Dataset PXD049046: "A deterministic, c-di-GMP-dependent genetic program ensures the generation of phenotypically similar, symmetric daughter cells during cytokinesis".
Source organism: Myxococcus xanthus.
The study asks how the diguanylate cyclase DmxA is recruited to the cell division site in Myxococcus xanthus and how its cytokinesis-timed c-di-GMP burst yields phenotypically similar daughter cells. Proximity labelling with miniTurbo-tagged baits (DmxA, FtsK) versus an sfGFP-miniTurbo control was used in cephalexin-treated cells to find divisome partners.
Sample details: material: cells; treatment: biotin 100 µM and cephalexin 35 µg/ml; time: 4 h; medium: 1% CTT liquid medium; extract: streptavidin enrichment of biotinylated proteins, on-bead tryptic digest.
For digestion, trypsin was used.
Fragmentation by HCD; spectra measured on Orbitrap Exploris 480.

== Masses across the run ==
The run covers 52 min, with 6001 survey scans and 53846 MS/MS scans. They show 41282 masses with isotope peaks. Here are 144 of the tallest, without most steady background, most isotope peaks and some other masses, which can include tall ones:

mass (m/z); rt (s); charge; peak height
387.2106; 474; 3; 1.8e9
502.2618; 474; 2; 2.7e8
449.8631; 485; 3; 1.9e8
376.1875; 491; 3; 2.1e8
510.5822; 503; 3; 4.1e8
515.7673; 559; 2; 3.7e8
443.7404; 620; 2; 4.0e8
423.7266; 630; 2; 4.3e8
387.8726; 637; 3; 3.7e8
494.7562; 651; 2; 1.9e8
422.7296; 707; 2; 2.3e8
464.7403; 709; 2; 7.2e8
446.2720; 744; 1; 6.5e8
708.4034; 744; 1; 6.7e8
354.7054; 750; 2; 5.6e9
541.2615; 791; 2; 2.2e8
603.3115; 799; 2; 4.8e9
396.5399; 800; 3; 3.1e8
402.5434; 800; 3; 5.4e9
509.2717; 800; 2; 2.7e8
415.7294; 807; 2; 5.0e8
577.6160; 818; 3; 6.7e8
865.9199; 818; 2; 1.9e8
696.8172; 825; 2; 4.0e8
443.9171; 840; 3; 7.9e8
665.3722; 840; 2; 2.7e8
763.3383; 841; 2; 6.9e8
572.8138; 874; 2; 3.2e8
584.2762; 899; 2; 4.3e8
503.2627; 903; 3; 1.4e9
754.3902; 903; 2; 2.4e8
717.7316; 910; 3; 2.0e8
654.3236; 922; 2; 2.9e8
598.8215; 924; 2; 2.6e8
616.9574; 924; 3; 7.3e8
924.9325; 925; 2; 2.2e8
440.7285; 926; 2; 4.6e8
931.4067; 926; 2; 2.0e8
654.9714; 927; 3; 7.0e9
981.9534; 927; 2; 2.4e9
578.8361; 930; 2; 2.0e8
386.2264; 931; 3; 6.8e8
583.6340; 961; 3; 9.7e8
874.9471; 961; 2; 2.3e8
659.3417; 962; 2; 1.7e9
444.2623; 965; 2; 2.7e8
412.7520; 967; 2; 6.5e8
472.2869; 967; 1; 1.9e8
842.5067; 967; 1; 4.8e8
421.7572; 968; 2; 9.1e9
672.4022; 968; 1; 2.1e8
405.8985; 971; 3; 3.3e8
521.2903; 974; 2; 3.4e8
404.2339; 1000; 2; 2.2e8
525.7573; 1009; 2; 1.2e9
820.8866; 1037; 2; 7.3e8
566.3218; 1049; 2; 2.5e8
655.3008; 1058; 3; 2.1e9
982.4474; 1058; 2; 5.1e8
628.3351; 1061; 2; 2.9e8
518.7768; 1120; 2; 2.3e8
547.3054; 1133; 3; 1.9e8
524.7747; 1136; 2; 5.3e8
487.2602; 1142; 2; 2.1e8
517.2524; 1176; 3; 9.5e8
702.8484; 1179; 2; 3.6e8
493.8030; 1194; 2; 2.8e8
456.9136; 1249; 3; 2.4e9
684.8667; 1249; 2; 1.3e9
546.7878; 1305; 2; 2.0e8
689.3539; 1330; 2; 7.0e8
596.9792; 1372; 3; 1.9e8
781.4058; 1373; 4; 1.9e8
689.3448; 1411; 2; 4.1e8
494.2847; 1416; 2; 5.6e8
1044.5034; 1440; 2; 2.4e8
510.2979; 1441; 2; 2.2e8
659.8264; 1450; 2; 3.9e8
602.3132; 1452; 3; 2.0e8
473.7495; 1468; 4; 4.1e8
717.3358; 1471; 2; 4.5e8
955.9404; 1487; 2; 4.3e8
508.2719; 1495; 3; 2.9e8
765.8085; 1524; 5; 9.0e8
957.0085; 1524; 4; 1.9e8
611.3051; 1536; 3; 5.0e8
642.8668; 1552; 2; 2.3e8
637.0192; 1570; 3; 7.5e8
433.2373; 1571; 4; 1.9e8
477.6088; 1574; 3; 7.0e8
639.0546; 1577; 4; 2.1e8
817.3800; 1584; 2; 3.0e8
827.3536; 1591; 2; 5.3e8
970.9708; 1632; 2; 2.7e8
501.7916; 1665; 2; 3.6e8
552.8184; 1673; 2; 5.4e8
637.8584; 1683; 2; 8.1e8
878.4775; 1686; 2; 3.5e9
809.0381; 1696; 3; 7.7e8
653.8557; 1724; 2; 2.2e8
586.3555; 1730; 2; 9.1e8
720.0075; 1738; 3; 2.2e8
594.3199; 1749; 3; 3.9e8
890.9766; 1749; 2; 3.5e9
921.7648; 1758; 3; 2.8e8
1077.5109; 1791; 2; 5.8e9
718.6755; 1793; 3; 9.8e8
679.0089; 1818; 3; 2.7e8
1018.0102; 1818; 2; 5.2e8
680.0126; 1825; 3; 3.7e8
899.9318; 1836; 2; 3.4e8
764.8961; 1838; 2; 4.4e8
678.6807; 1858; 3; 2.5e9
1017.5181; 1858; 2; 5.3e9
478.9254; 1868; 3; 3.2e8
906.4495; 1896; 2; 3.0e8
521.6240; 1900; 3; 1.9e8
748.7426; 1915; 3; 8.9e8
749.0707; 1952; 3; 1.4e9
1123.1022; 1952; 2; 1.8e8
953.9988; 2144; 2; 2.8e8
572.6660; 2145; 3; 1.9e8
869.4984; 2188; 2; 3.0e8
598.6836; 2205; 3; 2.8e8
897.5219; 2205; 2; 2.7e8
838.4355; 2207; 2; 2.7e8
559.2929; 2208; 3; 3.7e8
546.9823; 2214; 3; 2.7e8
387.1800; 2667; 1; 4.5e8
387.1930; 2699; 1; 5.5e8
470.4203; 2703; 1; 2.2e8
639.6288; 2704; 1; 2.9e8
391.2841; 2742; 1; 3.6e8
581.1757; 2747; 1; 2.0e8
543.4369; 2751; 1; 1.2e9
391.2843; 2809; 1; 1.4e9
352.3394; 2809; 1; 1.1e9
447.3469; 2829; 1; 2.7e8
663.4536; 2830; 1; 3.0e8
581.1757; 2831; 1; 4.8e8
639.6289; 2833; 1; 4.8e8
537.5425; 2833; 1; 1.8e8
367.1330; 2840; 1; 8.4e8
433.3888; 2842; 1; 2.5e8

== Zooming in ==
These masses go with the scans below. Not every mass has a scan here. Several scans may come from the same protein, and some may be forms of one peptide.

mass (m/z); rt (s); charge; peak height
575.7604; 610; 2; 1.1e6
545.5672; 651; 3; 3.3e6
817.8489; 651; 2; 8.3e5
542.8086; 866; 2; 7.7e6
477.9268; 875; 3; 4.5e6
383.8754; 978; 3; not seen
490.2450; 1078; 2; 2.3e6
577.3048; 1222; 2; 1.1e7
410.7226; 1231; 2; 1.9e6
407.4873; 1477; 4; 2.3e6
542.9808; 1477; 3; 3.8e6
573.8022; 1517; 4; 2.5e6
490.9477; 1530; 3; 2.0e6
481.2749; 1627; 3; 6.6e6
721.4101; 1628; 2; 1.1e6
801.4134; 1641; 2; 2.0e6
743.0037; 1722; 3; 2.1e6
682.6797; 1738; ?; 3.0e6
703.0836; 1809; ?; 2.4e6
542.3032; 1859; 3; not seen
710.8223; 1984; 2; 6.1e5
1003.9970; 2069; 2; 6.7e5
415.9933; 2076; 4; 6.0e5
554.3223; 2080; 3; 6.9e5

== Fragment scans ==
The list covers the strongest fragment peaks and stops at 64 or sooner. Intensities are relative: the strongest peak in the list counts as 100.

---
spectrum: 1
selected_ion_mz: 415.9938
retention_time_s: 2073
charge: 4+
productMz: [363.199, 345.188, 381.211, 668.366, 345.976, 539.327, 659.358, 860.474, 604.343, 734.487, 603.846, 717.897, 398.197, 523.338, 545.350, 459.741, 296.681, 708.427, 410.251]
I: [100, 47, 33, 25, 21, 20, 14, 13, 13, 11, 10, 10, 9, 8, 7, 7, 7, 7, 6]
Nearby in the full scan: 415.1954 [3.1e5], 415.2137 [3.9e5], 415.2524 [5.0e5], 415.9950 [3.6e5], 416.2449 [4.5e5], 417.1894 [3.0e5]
Candidate: ILVEFAKDIEDKIK 0.90
Protein: Large ribosomal subunit protein uL10 (rplJ, Q1D7U5)
What each peak is: 668.366 is y(11)^2, 659.358 is y(11)-18^2, 860.474 is y(7), 604.343 is y(10)^2 13C, 603.846 is y(10)^2, 717.897 is y(12)^2

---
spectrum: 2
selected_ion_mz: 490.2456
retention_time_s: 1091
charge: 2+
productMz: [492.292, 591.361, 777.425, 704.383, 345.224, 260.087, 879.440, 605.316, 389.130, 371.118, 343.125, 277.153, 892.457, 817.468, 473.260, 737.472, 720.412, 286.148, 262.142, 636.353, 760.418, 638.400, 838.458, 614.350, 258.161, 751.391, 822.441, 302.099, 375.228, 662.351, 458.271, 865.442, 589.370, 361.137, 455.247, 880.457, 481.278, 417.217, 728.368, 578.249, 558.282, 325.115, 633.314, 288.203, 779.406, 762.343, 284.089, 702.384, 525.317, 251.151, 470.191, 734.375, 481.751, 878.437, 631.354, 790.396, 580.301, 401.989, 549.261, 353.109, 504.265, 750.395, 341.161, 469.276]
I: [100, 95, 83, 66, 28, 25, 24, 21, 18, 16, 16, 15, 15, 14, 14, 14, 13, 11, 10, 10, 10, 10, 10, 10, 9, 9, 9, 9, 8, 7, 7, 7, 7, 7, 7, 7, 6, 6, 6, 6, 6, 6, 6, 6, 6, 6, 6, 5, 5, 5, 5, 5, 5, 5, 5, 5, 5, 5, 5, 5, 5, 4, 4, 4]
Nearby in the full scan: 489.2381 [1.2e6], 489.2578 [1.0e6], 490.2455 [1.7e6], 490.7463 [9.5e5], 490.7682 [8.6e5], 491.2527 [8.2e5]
Candidate: SDGEVFLGR 0.99
Protein: ATP-dependent zinc metalloprotease FtsH (ftsH, Q1D491)
What each peak is: 492.292 is y(4), 591.361 is y(5), 777.425 is y(7), 345.224 is y(3), 260.087 is b(3), 389.130 is b(4), 371.118 is b(4)-18, 892.457 is y(8), 302.099 is int. DGE, 361.137 is a(4), 284.089 is int. DGE-18, 470.191 is b(5)-18
Probably co-isolated: YIVTELDK (2+, m/z 490.77): 262.142 is y(2), 277.153 is b(2), 504.265 is y(4), 605.316 is y(5), 704.383 is y(6), 817.468 is y(7)

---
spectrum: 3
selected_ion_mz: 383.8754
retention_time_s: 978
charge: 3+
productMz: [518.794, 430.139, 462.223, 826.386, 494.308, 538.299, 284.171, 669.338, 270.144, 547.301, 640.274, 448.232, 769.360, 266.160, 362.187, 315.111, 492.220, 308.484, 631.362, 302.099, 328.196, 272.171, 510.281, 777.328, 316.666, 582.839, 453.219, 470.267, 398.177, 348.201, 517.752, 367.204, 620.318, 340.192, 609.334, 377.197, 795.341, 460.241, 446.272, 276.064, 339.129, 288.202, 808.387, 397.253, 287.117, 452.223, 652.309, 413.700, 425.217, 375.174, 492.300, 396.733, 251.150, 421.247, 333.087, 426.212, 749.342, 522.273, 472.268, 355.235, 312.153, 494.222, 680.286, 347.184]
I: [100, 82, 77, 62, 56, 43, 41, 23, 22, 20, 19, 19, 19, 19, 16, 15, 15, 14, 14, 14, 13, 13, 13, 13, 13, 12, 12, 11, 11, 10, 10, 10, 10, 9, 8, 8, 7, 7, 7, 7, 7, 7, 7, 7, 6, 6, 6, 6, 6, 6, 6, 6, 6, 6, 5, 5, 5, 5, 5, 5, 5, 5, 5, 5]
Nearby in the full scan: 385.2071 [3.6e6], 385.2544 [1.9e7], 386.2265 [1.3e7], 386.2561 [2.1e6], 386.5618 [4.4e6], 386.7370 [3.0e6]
Candidate: LLPGC(+57.02)DPLHK 0.99
Protein: ATP-dependent zinc metalloprotease FtsH (ftsH, Q1D491)
What each peak is: 430.139 is int. PGC(+57.02)D, 462.223 is y(8)^2, 826.386 is y(7), 494.308 is y(4), 284.171 is y(2), 640.274 is int. PGC(+57.02)DPL, 769.360 is y(6), 266.160 is y(2)-18, 315.111 is int. PGC(+57.02), 308.484 is y(8)^3, 453.219 is y(8)-18^2, 348.201 is int. PLH, 609.334 is y(5), 397.253 is y(3), 413.700 is y(7)^2, 333.087 is int. GC(+57.02)D

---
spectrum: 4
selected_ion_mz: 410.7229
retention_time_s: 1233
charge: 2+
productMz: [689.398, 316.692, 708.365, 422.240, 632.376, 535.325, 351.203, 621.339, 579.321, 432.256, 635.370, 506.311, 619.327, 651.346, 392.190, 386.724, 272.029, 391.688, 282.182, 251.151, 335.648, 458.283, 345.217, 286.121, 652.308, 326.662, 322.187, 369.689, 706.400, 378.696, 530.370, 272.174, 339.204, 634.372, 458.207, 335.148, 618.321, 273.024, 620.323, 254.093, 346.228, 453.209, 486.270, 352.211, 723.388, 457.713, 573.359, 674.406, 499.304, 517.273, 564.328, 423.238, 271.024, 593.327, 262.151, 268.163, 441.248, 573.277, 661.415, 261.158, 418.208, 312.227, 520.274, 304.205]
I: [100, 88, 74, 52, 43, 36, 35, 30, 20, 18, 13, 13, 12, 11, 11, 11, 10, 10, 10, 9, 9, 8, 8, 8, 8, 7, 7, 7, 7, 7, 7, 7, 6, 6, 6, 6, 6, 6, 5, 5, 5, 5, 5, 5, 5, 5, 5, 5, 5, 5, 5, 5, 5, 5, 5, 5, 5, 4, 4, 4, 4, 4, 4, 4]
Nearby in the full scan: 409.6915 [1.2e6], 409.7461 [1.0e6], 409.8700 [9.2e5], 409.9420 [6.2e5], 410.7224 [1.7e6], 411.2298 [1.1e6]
Candidate: MGPLAFGK 0.99
Protein: ATP-dependent zinc metalloprotease FtsH (ftsH, Q1D491)
What each peak is: 689.398 is y(7), 316.692 is y(6)^2, 422.240 is y(4), 632.376 is y(6), 535.325 is y(5), 351.203 is y(3), 282.182 is int. PLA, 286.121 is b(3), 339.204 is int. GPLA, 486.270 is int. PLAFG, 268.163 is y(5)^2

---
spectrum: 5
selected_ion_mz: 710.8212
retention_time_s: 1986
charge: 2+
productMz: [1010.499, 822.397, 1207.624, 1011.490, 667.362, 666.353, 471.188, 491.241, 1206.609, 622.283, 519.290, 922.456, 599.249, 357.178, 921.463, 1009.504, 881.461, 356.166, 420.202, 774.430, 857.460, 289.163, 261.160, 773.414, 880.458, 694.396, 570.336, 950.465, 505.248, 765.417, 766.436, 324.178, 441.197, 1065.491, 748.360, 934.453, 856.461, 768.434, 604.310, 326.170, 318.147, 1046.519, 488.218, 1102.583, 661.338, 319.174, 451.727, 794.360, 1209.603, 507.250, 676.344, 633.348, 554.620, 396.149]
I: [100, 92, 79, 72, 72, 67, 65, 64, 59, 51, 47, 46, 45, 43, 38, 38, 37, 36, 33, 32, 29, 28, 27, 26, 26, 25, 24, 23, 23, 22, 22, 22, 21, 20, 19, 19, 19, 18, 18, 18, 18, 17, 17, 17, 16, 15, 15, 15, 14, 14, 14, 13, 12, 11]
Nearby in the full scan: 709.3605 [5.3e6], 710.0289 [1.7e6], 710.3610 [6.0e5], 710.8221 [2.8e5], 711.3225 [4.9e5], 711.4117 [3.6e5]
Candidate: (-17.03)-QMLDQISMAMGGR 0.99
Protein: ATP-dependent zinc metalloprotease FtsH (ftsH, Q1D491)
What each peak is: 822.397 is y(8), 471.188 is b(4), 491.241 is y(5), 622.283 is y(6), 599.249 is b(5), 357.178 is int. LDQ, 356.166 is b(3), 420.202 is y(4), 289.163 is y(3), 950.465 is y(9), 1065.491 is y(10), 488.218 is int. MLDQ

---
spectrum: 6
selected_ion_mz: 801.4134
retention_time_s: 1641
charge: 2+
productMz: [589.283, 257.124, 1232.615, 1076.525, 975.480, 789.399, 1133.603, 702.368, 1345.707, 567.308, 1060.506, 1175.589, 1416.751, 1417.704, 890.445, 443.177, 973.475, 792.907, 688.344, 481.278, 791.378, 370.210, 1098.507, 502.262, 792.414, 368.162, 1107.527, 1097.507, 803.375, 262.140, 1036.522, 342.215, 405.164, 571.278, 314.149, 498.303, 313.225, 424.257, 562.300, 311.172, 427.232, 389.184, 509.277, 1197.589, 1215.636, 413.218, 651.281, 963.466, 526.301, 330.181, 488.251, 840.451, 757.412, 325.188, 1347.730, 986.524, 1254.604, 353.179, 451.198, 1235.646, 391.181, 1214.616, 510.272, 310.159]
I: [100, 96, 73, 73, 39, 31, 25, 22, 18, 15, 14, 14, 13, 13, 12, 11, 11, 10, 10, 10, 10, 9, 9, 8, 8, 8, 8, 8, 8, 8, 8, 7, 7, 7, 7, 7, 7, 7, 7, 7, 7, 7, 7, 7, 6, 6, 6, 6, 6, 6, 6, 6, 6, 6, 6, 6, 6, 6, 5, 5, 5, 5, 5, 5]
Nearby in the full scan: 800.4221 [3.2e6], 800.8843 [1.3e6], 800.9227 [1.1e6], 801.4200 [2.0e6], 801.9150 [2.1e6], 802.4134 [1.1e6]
Candidate: GQALGVTWSLPTEDK 0.99
Protein: ATP-dependent zinc metalloprotease FtsH (ftsH, Q1D491)
What each peak is: 589.283 is y(5), 257.124 is b(3), 1232.615 is y(11), 1076.525 is y(9), 975.480 is y(8), 789.399 is y(7), 702.368 is y(6), 1345.707 is y(12), 1175.589 is y(10), 1416.751 is y(13), 443.177 is int. PTED, 792.907 is p-17^2, 370.210 is b(4), 792.414 is p-18^2, 262.140 is y(2), 342.215 is a(4), 571.278 is y(5)-18, 498.303 is a(6), 427.232 is b(5), 509.277 is b(6)-17, 526.301 is b(6), 488.251 is y(8)^2, 353.179 is b(4)-17, 391.181 is y(3), 1214.616 is y(11)-18

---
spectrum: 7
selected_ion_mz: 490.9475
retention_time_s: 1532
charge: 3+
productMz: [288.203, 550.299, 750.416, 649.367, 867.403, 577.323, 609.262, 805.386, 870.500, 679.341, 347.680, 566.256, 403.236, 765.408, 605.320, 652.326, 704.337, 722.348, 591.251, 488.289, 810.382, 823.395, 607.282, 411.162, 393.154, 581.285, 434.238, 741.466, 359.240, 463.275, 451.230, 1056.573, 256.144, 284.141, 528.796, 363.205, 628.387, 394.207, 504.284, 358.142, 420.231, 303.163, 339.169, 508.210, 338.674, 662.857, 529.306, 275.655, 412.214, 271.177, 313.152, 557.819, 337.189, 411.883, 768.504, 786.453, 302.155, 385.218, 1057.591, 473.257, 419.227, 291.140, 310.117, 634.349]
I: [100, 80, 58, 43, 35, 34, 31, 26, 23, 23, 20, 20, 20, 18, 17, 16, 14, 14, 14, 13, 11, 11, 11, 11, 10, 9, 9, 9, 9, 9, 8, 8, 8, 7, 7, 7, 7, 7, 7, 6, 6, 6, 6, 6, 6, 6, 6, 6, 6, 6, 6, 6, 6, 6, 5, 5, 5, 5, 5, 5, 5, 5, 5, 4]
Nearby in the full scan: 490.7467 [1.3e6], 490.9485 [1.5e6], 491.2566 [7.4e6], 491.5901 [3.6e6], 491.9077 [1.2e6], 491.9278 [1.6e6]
Candidate: GKNLLTENIEALR 0.90
Protein: ATP-dependent zinc metalloprotease FtsH (ftsH, Q1D491)
What each peak is: 288.203 is y(2), 577.323 is y(10)-18^2, 488.289 is y(4), 359.240 is y(3), 271.177 is y(2)-17, 473.257 is y(8)^2, 634.349 is y(11)-18^2
Probably co-isolated: LGMLDFER (2+, m/z 490.75): 302.155 is b(3), 451.230 is y(3), 566.256 is y(4), 679.341 is y(5), 810.382 is y(6), 867.403 is y(7)

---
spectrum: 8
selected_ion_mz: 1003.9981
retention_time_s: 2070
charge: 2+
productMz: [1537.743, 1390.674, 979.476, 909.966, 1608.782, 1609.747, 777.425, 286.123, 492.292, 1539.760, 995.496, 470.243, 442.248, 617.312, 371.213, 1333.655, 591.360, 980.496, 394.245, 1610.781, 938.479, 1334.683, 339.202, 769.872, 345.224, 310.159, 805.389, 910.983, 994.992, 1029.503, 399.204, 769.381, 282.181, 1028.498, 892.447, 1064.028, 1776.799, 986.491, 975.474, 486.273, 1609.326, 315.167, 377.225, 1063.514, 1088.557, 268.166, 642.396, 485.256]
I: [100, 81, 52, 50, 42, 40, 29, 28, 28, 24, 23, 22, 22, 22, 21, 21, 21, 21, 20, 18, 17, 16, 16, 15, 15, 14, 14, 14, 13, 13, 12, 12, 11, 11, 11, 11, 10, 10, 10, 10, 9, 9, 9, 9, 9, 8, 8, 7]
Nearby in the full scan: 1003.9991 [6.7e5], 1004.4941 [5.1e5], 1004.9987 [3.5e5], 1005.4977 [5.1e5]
Compared with scan 2, this peptide measures about 1027.51 Da heavier. Shared peaks include that scan's y(3), y(4), y(5), y(7) and y(8).
Candidate: MGPLAFGK(+226.08)SDGEVFLGR 0.90
Protein: ATP-dependent zinc metalloprotease FtsH (ftsH, Q1D491)
What each peak is: 1537.743 is y(12), 1390.674 is y(11), 979.476 is y(9), 909.966 is y(15)^2, 1608.782 is y(13), 777.425 is y(7), 286.123 is b(3), 492.292 is y(4), 995.496 is p-18^2 13C, 470.243 is b(5), 442.248 is a(5), 617.312 is b(6), 371.213 is a(4), 1333.655 is y(10), 591.360 is y(5), 938.479 is y(16)^2, 339.202 is int. GPLA, 345.224 is y(3), 994.992 is p-18^2, 1029.503 is b(8) 13C, 399.204 is b(4), 769.381 is y(12)^2, 282.181 is int. PLA, 1028.498 is b(8), 892.447 is y(8), 486.273 is int. PLAFG, 268.166 is int. GPL

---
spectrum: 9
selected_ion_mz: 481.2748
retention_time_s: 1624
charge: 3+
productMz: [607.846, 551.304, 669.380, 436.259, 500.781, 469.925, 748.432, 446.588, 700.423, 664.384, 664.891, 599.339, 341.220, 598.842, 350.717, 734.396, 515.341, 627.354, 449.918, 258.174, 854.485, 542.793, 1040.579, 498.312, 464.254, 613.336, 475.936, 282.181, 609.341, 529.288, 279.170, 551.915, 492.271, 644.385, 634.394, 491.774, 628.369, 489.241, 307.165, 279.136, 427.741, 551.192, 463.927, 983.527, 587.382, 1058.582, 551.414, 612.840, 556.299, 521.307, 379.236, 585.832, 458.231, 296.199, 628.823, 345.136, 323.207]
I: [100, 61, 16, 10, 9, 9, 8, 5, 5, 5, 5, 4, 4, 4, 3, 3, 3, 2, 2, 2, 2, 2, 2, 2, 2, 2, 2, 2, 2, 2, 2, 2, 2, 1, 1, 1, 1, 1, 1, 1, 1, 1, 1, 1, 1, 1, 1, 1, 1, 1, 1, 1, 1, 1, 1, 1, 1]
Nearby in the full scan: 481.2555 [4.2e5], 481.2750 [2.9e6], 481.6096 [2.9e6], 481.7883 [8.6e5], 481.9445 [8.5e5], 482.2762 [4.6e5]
Candidate: NLLTENIEALRR 0.99
Protein: ATP-dependent zinc metalloprotease FtsH (ftsH, Q1D491)
What each peak is: 607.846 is y(10)^2, 551.304 is y(9)^2, 436.259 is y(7)^2, 500.781 is y(8)^2, 664.384 is y(11)^2, 664.891 is y(11)^2 13C, 599.339 is y(10)-17^2, 341.220 is b(3), 598.842 is y(10)-18^2, 515.341 is y(4), 627.354 is y(5)-17, 258.174 is y(4)^2, 854.485 is y(7)-17, 542.793 is y(9)-17^2, 498.312 is y(4)-17, 492.271 is y(8)-17^2, 644.385 is y(5), 491.774 is y(8)-18^2, 427.741 is y(7)-17^2, 983.527 is y(8)-17, 379.236 is y(6)^2, 323.207 is b(3)-18

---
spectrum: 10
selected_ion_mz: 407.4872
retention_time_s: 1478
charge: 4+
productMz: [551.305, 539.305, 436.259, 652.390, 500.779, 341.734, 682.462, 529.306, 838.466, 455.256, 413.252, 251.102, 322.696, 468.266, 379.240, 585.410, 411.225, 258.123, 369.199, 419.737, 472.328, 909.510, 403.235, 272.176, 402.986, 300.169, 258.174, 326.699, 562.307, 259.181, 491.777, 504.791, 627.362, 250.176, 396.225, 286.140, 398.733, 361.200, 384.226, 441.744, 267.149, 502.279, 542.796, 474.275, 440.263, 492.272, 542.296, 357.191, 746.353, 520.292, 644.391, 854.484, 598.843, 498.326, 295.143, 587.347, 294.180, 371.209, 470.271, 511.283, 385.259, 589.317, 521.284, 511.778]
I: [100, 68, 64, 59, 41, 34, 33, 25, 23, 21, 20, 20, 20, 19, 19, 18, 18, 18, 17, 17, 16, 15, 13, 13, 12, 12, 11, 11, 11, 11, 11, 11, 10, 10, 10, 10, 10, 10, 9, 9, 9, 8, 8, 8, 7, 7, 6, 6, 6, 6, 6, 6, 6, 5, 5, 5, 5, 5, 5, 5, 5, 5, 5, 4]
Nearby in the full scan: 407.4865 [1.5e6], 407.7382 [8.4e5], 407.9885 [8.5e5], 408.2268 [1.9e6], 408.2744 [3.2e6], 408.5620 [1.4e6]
Relative to scan 9, this peptide measures about 185.12 Da heavier. The peaks in common include scan 9's y(4)^2, y(5), y(6)^2, y(7)^2, y(8)^2 and y(9)^2.
Candidate: GKNLLTENIEALRR 0.99
Protein: ATP-dependent zinc metalloprotease FtsH (ftsH, Q1D491)
What each peak is: 551.305 is y(9)^2, 436.259 is y(7)^2, 500.779 is y(8)^2, 413.252 is b(4), 322.696 is y(5)^2, 379.240 is y(6)^2, 403.235 is p-17^4, 272.176 is a(3), 402.986 is p-18^4, 300.169 is b(3), 258.174 is y(4)^2, 491.777 is y(8)-18^2, 627.362 is y(5)-17, 396.225 is b(4)-17, 542.796 is y(9)-17^2, 492.272 is b(9)^2, 542.296 is y(9)-18^2, 644.391 is y(5), 854.484 is y(7)-17, 598.843 is y(10)-18^2, 470.271 is int. EALR, 385.259 is a(4)
Probably co-isolated: VDVAWLAVHGR (3+, m/z 408.23): 369.199 is y(3), 468.266 is y(4), 539.305 is y(5), 652.390 is y(6), 838.466 is y(7), 909.510 is y(8)

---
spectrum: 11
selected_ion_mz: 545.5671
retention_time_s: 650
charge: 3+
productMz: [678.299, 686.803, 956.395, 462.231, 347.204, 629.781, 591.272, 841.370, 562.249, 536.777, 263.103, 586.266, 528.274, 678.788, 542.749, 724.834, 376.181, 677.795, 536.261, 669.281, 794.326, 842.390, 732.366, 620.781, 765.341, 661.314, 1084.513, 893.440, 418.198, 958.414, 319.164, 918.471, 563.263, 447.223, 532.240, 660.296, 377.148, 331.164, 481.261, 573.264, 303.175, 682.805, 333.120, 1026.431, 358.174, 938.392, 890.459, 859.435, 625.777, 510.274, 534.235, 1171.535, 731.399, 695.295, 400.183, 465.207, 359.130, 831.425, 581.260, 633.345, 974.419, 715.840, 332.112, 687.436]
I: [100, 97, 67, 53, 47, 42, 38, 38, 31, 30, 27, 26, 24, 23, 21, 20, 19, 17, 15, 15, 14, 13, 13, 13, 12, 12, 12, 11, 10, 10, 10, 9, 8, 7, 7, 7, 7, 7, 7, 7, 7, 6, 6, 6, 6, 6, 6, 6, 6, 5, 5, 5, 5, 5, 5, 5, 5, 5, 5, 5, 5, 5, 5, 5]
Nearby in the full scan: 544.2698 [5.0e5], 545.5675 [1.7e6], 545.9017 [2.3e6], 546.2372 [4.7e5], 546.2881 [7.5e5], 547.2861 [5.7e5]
Candidate: DFNSSKDYSEDTAR 0.99
Protein: ATP-dependent zinc metalloprotease FtsH (ftsH, Q1D491)
What each peak is: 686.803 is y(12)^2, 956.395 is y(8), 462.231 is y(4), 347.204 is y(3), 629.781 is y(11)^2, 591.272 is y(5), 841.370 is y(7), 263.103 is b(2), 586.266 is y(10)^2, 542.749 is y(9)^2, 677.795 is y(12)-18^2, 794.326 is b(7), 620.781 is y(11)-18^2, 660.296 is y(6)-18, 377.148 is b(3), 331.164 is int. SKD, 573.264 is y(5)-18, 938.392 is y(8)-18, 534.235 is y(9)-17^2, 332.112 is int. SED

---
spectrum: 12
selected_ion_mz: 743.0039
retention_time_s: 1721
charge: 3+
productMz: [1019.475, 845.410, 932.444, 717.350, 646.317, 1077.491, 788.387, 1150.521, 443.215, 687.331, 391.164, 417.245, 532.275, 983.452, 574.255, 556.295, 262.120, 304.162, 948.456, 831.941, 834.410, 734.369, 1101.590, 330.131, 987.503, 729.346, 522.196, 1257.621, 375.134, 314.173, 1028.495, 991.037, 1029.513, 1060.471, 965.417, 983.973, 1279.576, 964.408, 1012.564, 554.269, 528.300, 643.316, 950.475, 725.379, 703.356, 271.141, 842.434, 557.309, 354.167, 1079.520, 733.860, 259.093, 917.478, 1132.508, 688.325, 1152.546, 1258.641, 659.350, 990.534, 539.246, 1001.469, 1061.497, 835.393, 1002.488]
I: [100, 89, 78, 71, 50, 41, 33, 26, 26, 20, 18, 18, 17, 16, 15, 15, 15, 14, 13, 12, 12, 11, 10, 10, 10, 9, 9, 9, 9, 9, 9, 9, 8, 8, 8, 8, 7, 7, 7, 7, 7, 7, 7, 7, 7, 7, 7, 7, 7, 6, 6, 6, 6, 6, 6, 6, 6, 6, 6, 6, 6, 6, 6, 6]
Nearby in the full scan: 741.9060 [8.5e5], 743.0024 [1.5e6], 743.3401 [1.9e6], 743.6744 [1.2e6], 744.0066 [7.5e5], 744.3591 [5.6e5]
Candidate: IAEELMFNEMSSGAANDIER 0.99
Protein: ATP-dependent zinc metalloprotease FtsH (ftsH, Q1D491)
What each peak is: 1019.475 is y(10), 845.410 is y(8), 932.444 is y(9), 717.350 is y(6), 646.317 is y(5), 1077.491 is b(9), 788.387 is y(7), 1150.521 is y(11), 443.215 is b(4), 687.331 is b(6), 391.164 is int. FNE, 417.245 is y(3), 532.275 is y(4), 556.295 is b(5), 262.120 is int. FN, 304.162 is y(2), 948.456 is b(8), 834.410 is b(7), 330.131 is int. AEE, 375.134 is int. NEM, 314.173 is b(3), 1060.471 is b(9)-17, 1279.576 is y(12), 528.300 is a(5), 259.093 is int. EE, 1132.508 is y(11)-18, 1001.469 is y(10)-18

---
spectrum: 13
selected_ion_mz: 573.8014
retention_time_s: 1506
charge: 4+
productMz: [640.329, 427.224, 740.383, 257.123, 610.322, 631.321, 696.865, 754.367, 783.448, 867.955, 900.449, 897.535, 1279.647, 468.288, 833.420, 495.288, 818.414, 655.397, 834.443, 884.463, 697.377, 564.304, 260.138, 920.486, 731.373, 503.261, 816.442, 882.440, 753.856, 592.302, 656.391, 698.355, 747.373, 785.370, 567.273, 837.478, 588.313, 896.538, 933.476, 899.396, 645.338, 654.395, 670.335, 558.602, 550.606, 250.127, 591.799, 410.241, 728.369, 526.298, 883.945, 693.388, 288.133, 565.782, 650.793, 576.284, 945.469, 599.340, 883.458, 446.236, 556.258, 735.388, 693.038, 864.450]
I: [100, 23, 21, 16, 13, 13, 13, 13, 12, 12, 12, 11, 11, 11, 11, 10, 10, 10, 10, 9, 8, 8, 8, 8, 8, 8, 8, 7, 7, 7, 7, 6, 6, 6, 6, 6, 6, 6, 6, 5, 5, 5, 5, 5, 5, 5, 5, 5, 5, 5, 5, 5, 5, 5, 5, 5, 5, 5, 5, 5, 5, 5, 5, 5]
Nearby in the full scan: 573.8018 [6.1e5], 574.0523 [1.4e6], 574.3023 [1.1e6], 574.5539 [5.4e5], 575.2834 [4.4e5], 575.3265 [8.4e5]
Against scan 6, the neutral mass is about 690.36 Da heavier. Recurring here: scan 6's b(3), b(5) and b(6). Moved by the same mass, divided by the ion's charge: that scan's y(5) to 1279.647 (y(11) here), y(8)^2 to 833.420 (y(14)^2 here).
Candidate: GQALGVTWSLPTEDKVN(+0.98)GYKK 0.98
Protein: ATP-dependent zinc metalloprotease FtsH (ftsH, Q1D491)
What each peak is: 640.329 is y(11)^2, 427.224 is b(5), 740.383 is y(13)^2, 257.123 is b(3), 610.322 is y(5), 631.321 is y(11)-18^2, 696.865 is y(12)^2, 900.449 is b(9), 1279.647 is y(11), 833.420 is y(14)^2, 495.288 is y(4), 260.138 is int. TW-28, 731.373 is y(13)-18^2, 882.440 is b(9)-18, 592.302 is y(10)^2 13C, 837.478 is y(7), 933.476 is y(16)^2, 670.335 is int. PTEDKV, 591.799 is y(10)^2, 526.298 is b(6), 883.945 is y(15)^2, 288.133 is int. TW

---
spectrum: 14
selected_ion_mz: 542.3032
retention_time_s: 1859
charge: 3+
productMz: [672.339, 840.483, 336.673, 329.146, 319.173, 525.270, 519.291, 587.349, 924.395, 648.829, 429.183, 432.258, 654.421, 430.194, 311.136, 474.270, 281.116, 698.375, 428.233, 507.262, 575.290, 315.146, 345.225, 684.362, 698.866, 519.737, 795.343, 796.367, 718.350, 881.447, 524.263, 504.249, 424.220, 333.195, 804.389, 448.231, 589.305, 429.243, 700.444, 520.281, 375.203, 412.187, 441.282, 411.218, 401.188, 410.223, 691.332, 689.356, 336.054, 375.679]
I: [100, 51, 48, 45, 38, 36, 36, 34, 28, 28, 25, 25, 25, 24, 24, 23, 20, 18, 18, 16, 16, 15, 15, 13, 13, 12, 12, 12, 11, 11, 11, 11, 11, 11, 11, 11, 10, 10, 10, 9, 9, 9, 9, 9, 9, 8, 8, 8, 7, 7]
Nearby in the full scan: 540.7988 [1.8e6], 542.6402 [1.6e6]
Candidate: KILDALEGLPAMEPK 0.85
Protein: ATP-dependent zinc metalloprotease FtsH (ftsH, Q1D491)
What each peak is: 672.339 is y(6), 840.483 is b(8), 336.673 is y(6)^2, 429.183 is int. PAME, 654.421 is b(6), 575.290 is y(5), 504.249 is y(4), 424.220 is y(12)^3

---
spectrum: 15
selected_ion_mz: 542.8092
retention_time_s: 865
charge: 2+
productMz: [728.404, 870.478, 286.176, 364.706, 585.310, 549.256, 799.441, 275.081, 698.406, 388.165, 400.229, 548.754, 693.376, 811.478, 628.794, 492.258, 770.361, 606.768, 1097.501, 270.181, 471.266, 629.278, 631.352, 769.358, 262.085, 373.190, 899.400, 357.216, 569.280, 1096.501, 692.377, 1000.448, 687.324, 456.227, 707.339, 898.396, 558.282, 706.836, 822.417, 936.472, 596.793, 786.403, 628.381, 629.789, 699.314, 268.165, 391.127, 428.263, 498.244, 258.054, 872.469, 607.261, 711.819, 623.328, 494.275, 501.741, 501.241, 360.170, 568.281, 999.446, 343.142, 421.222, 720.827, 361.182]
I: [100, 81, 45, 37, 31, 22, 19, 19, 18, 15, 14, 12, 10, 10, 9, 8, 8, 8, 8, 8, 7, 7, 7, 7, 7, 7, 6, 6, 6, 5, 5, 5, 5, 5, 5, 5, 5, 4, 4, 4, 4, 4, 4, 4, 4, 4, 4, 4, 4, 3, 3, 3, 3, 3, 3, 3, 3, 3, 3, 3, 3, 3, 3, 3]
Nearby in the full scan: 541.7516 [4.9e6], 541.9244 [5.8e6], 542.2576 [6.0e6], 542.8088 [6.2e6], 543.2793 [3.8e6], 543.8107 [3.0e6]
Candidate: TIAAPGSQLAR 0.90
Protein: Large ribosomal subunit protein uL10 (rplJ, Q1D7U5)
What each peak is: 728.404 is y(7), 870.478 is y(9), 286.176 is b(3), 364.706 is y(7)^2, 799.441 is y(8), 631.352 is y(6), 357.216 is b(4), 268.165 is b(3)-18
Probably co-isolated: M(+15.99)NESIAM(+15.99)VR (2+, m/z 541.75): 262.085 is b(2), 391.127 is b(3), 421.222 is y(3), 492.258 is y(4), 692.377 is y(6)

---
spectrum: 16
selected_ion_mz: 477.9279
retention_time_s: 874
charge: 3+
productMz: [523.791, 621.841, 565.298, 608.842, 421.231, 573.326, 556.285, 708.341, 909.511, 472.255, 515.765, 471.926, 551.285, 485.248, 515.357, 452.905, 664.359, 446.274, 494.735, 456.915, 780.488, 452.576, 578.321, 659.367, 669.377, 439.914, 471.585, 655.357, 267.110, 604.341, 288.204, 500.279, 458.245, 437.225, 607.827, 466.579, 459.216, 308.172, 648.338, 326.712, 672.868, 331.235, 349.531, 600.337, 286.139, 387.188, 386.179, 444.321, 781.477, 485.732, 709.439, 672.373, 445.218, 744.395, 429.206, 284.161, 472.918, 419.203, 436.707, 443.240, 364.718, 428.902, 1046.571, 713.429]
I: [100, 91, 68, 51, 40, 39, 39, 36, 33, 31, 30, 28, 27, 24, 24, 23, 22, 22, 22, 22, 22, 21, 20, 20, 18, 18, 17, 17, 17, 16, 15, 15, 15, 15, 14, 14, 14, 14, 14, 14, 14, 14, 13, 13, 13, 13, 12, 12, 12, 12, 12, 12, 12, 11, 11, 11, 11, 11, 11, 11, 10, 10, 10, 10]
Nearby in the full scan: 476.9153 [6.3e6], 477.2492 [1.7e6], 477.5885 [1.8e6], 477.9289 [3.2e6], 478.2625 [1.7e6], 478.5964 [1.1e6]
Candidate: NTAVHEAGHALLAK 0.99
Protein: ATP-dependent zinc metalloprotease FtsH (ftsH, Q1D491)
What each peak is: 523.791 is y(10)^2, 608.842 is y(12)^2, 573.326 is y(11)^2, 909.511 is y(9), 472.255 is p-17^3, 471.926 is p-18^3, 551.285 is b(11)^2, 515.357 is y(5), 494.735 is b(10)^2, 659.367 is y(13)^2, 439.914 is y(13)^3, 607.827 is b(12)^2, 459.216 is b(9)^2, 308.172 is int. AVH, 326.712 is y(6)^2, 331.235 is y(3), 600.337 is y(12)-17^2, 444.321 is y(4), 485.732 is b(10)-18^2, 709.439 is y(7), 1046.571 is y(10)

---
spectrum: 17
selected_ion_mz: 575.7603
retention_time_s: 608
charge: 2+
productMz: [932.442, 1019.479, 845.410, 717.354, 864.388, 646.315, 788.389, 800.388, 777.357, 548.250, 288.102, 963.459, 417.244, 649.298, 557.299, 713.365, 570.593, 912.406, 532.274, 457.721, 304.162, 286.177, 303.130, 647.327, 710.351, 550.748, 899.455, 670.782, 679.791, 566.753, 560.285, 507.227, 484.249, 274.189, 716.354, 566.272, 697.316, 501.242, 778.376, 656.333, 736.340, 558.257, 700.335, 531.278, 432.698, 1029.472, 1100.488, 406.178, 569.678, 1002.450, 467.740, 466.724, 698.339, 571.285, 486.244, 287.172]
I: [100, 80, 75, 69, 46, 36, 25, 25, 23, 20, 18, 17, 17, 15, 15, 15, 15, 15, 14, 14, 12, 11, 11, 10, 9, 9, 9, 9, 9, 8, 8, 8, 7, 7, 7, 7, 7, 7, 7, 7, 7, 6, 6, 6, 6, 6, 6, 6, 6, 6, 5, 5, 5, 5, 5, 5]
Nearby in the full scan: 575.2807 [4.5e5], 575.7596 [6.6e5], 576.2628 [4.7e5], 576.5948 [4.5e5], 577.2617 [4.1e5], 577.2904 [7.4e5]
Compared with scan 12, this peptide measures about 1076.48 Da lighter. Shared peaks include that scan's y(3), y(4), y(5), y(6), y(7), y(8), y(9) and y(10).
Candidate: MSSGAANDIER 0.99
Protein: ATP-dependent zinc metalloprotease FtsH (ftsH, Q1D491)
What each peak is: 932.442 is y(9), 1019.479 is y(10), 845.410 is y(8), 717.354 is y(6), 646.315 is y(5), 788.389 is y(7), 288.102 is b(3)-18, 417.244 is y(3), 532.274 is y(4), 457.721 is y(9)-18^2, 304.162 is y(2), 303.130 is int. SSGA, 566.753 is p-18^2, 1002.450 is y(10)-17, 466.724 is y(9)^2

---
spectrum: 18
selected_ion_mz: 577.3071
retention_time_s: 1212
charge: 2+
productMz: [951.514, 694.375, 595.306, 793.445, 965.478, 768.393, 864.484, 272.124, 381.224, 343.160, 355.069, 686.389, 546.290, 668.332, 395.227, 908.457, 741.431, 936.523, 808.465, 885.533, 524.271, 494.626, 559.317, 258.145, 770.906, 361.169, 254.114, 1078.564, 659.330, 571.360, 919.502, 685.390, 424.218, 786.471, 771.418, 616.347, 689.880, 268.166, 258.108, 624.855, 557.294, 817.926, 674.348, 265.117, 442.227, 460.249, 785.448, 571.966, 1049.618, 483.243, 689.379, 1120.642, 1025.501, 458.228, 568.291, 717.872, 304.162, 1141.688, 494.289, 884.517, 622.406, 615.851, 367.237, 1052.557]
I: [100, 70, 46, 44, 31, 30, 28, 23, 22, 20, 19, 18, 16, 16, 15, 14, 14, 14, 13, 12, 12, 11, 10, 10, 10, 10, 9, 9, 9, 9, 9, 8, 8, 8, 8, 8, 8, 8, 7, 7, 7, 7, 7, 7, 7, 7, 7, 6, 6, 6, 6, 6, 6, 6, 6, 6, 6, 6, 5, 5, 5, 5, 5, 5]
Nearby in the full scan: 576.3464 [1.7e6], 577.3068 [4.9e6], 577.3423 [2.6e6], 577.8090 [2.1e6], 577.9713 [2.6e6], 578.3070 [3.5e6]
Candidate: TTSAVVAEFTK 0.99
Protein: Large ribosomal subunit protein uL10 (rplJ, Q1D7U5)
What each peak is: 951.514 is y(9), 694.375 is y(6), 595.306 is y(5), 793.445 is y(7), 864.484 is y(8), 272.124 is b(3)-18, 343.160 is b(4)-18, 395.227 is y(3), 524.271 is y(4), 559.317 is b(6), 258.145 is int. SAV, 361.169 is b(4), 442.227 is b(5)-18, 460.249 is b(5), 1052.557 is y(10)
Probably co-isolated: TSYEQAIQADLKPHK (3+, m/z 576.97): 381.224 is y(3), 622.406 is y(5), 808.465 is y(7), 936.523 is y(8), 1120.642 is y(10)

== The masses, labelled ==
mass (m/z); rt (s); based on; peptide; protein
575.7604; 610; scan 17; MSSGAANDIER; ftsH
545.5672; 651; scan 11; DFNSSKDYSEDTAR; ftsH
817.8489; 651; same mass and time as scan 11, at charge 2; DFNSSKDYSEDTAR; ftsH
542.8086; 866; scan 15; TIAAPGSQLAR; rplJ
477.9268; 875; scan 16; NTAVHEAGHALLAK; ftsH
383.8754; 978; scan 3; LLPGC(+57.02)DPLHK; ftsH
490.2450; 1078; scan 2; SDGEVFLGR; ftsH
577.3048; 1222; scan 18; TTSAVVAEFTK; rplJ
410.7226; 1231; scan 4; MGPLAFGK; ftsH
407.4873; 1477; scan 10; GKNLLTENIEALRR; ftsH
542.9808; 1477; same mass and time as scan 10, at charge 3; GKNLLTENIEALRR; ftsH
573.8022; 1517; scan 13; GQALGVTWSLPTEDKVN(+0.98)GYKK; ftsH
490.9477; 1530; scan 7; GKNLLTENIEALR; ftsH
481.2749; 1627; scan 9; NLLTENIEALRR; ftsH
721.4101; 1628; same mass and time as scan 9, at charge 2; NLLTENIEALRR; ftsH
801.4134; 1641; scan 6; GQALGVTWSLPTEDK; ftsH
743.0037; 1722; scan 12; IAEELMFNEMSSGAANDIER; ftsH
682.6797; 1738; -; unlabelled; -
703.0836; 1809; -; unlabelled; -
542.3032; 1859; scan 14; KILDALEGLPAMEPK; ftsH
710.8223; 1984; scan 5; (-17.03)-QMLDQISMAMGGR; ftsH
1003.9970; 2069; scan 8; MGPLAFGK(+226.08)SDGEVFLGR; ftsH
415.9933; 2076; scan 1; ILVEFAKDIEDKIK; rplJ
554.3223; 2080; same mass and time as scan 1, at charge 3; ILVEFAKDIEDKIK; rplJ

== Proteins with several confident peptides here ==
- Scans 1, 15 and 18: 3 peptides of Large ribosomal subunit protein uL10 (rplJ, Q1D7U5). These scans cover residues 20-30, 93-106 and 152-162 of its 173 residues.
- Scans 2, 3, 4, 5, 6, 7, 8, 9, 10, 11, 12, 13, 14, 16 and 17: 15 peptides of ATP-dependent zinc metalloprotease FtsH (ftsH, Q1D491). These scans cover residues 413-436, 443-496, 514-544, 561-574 and 622-636 of its 638 residues.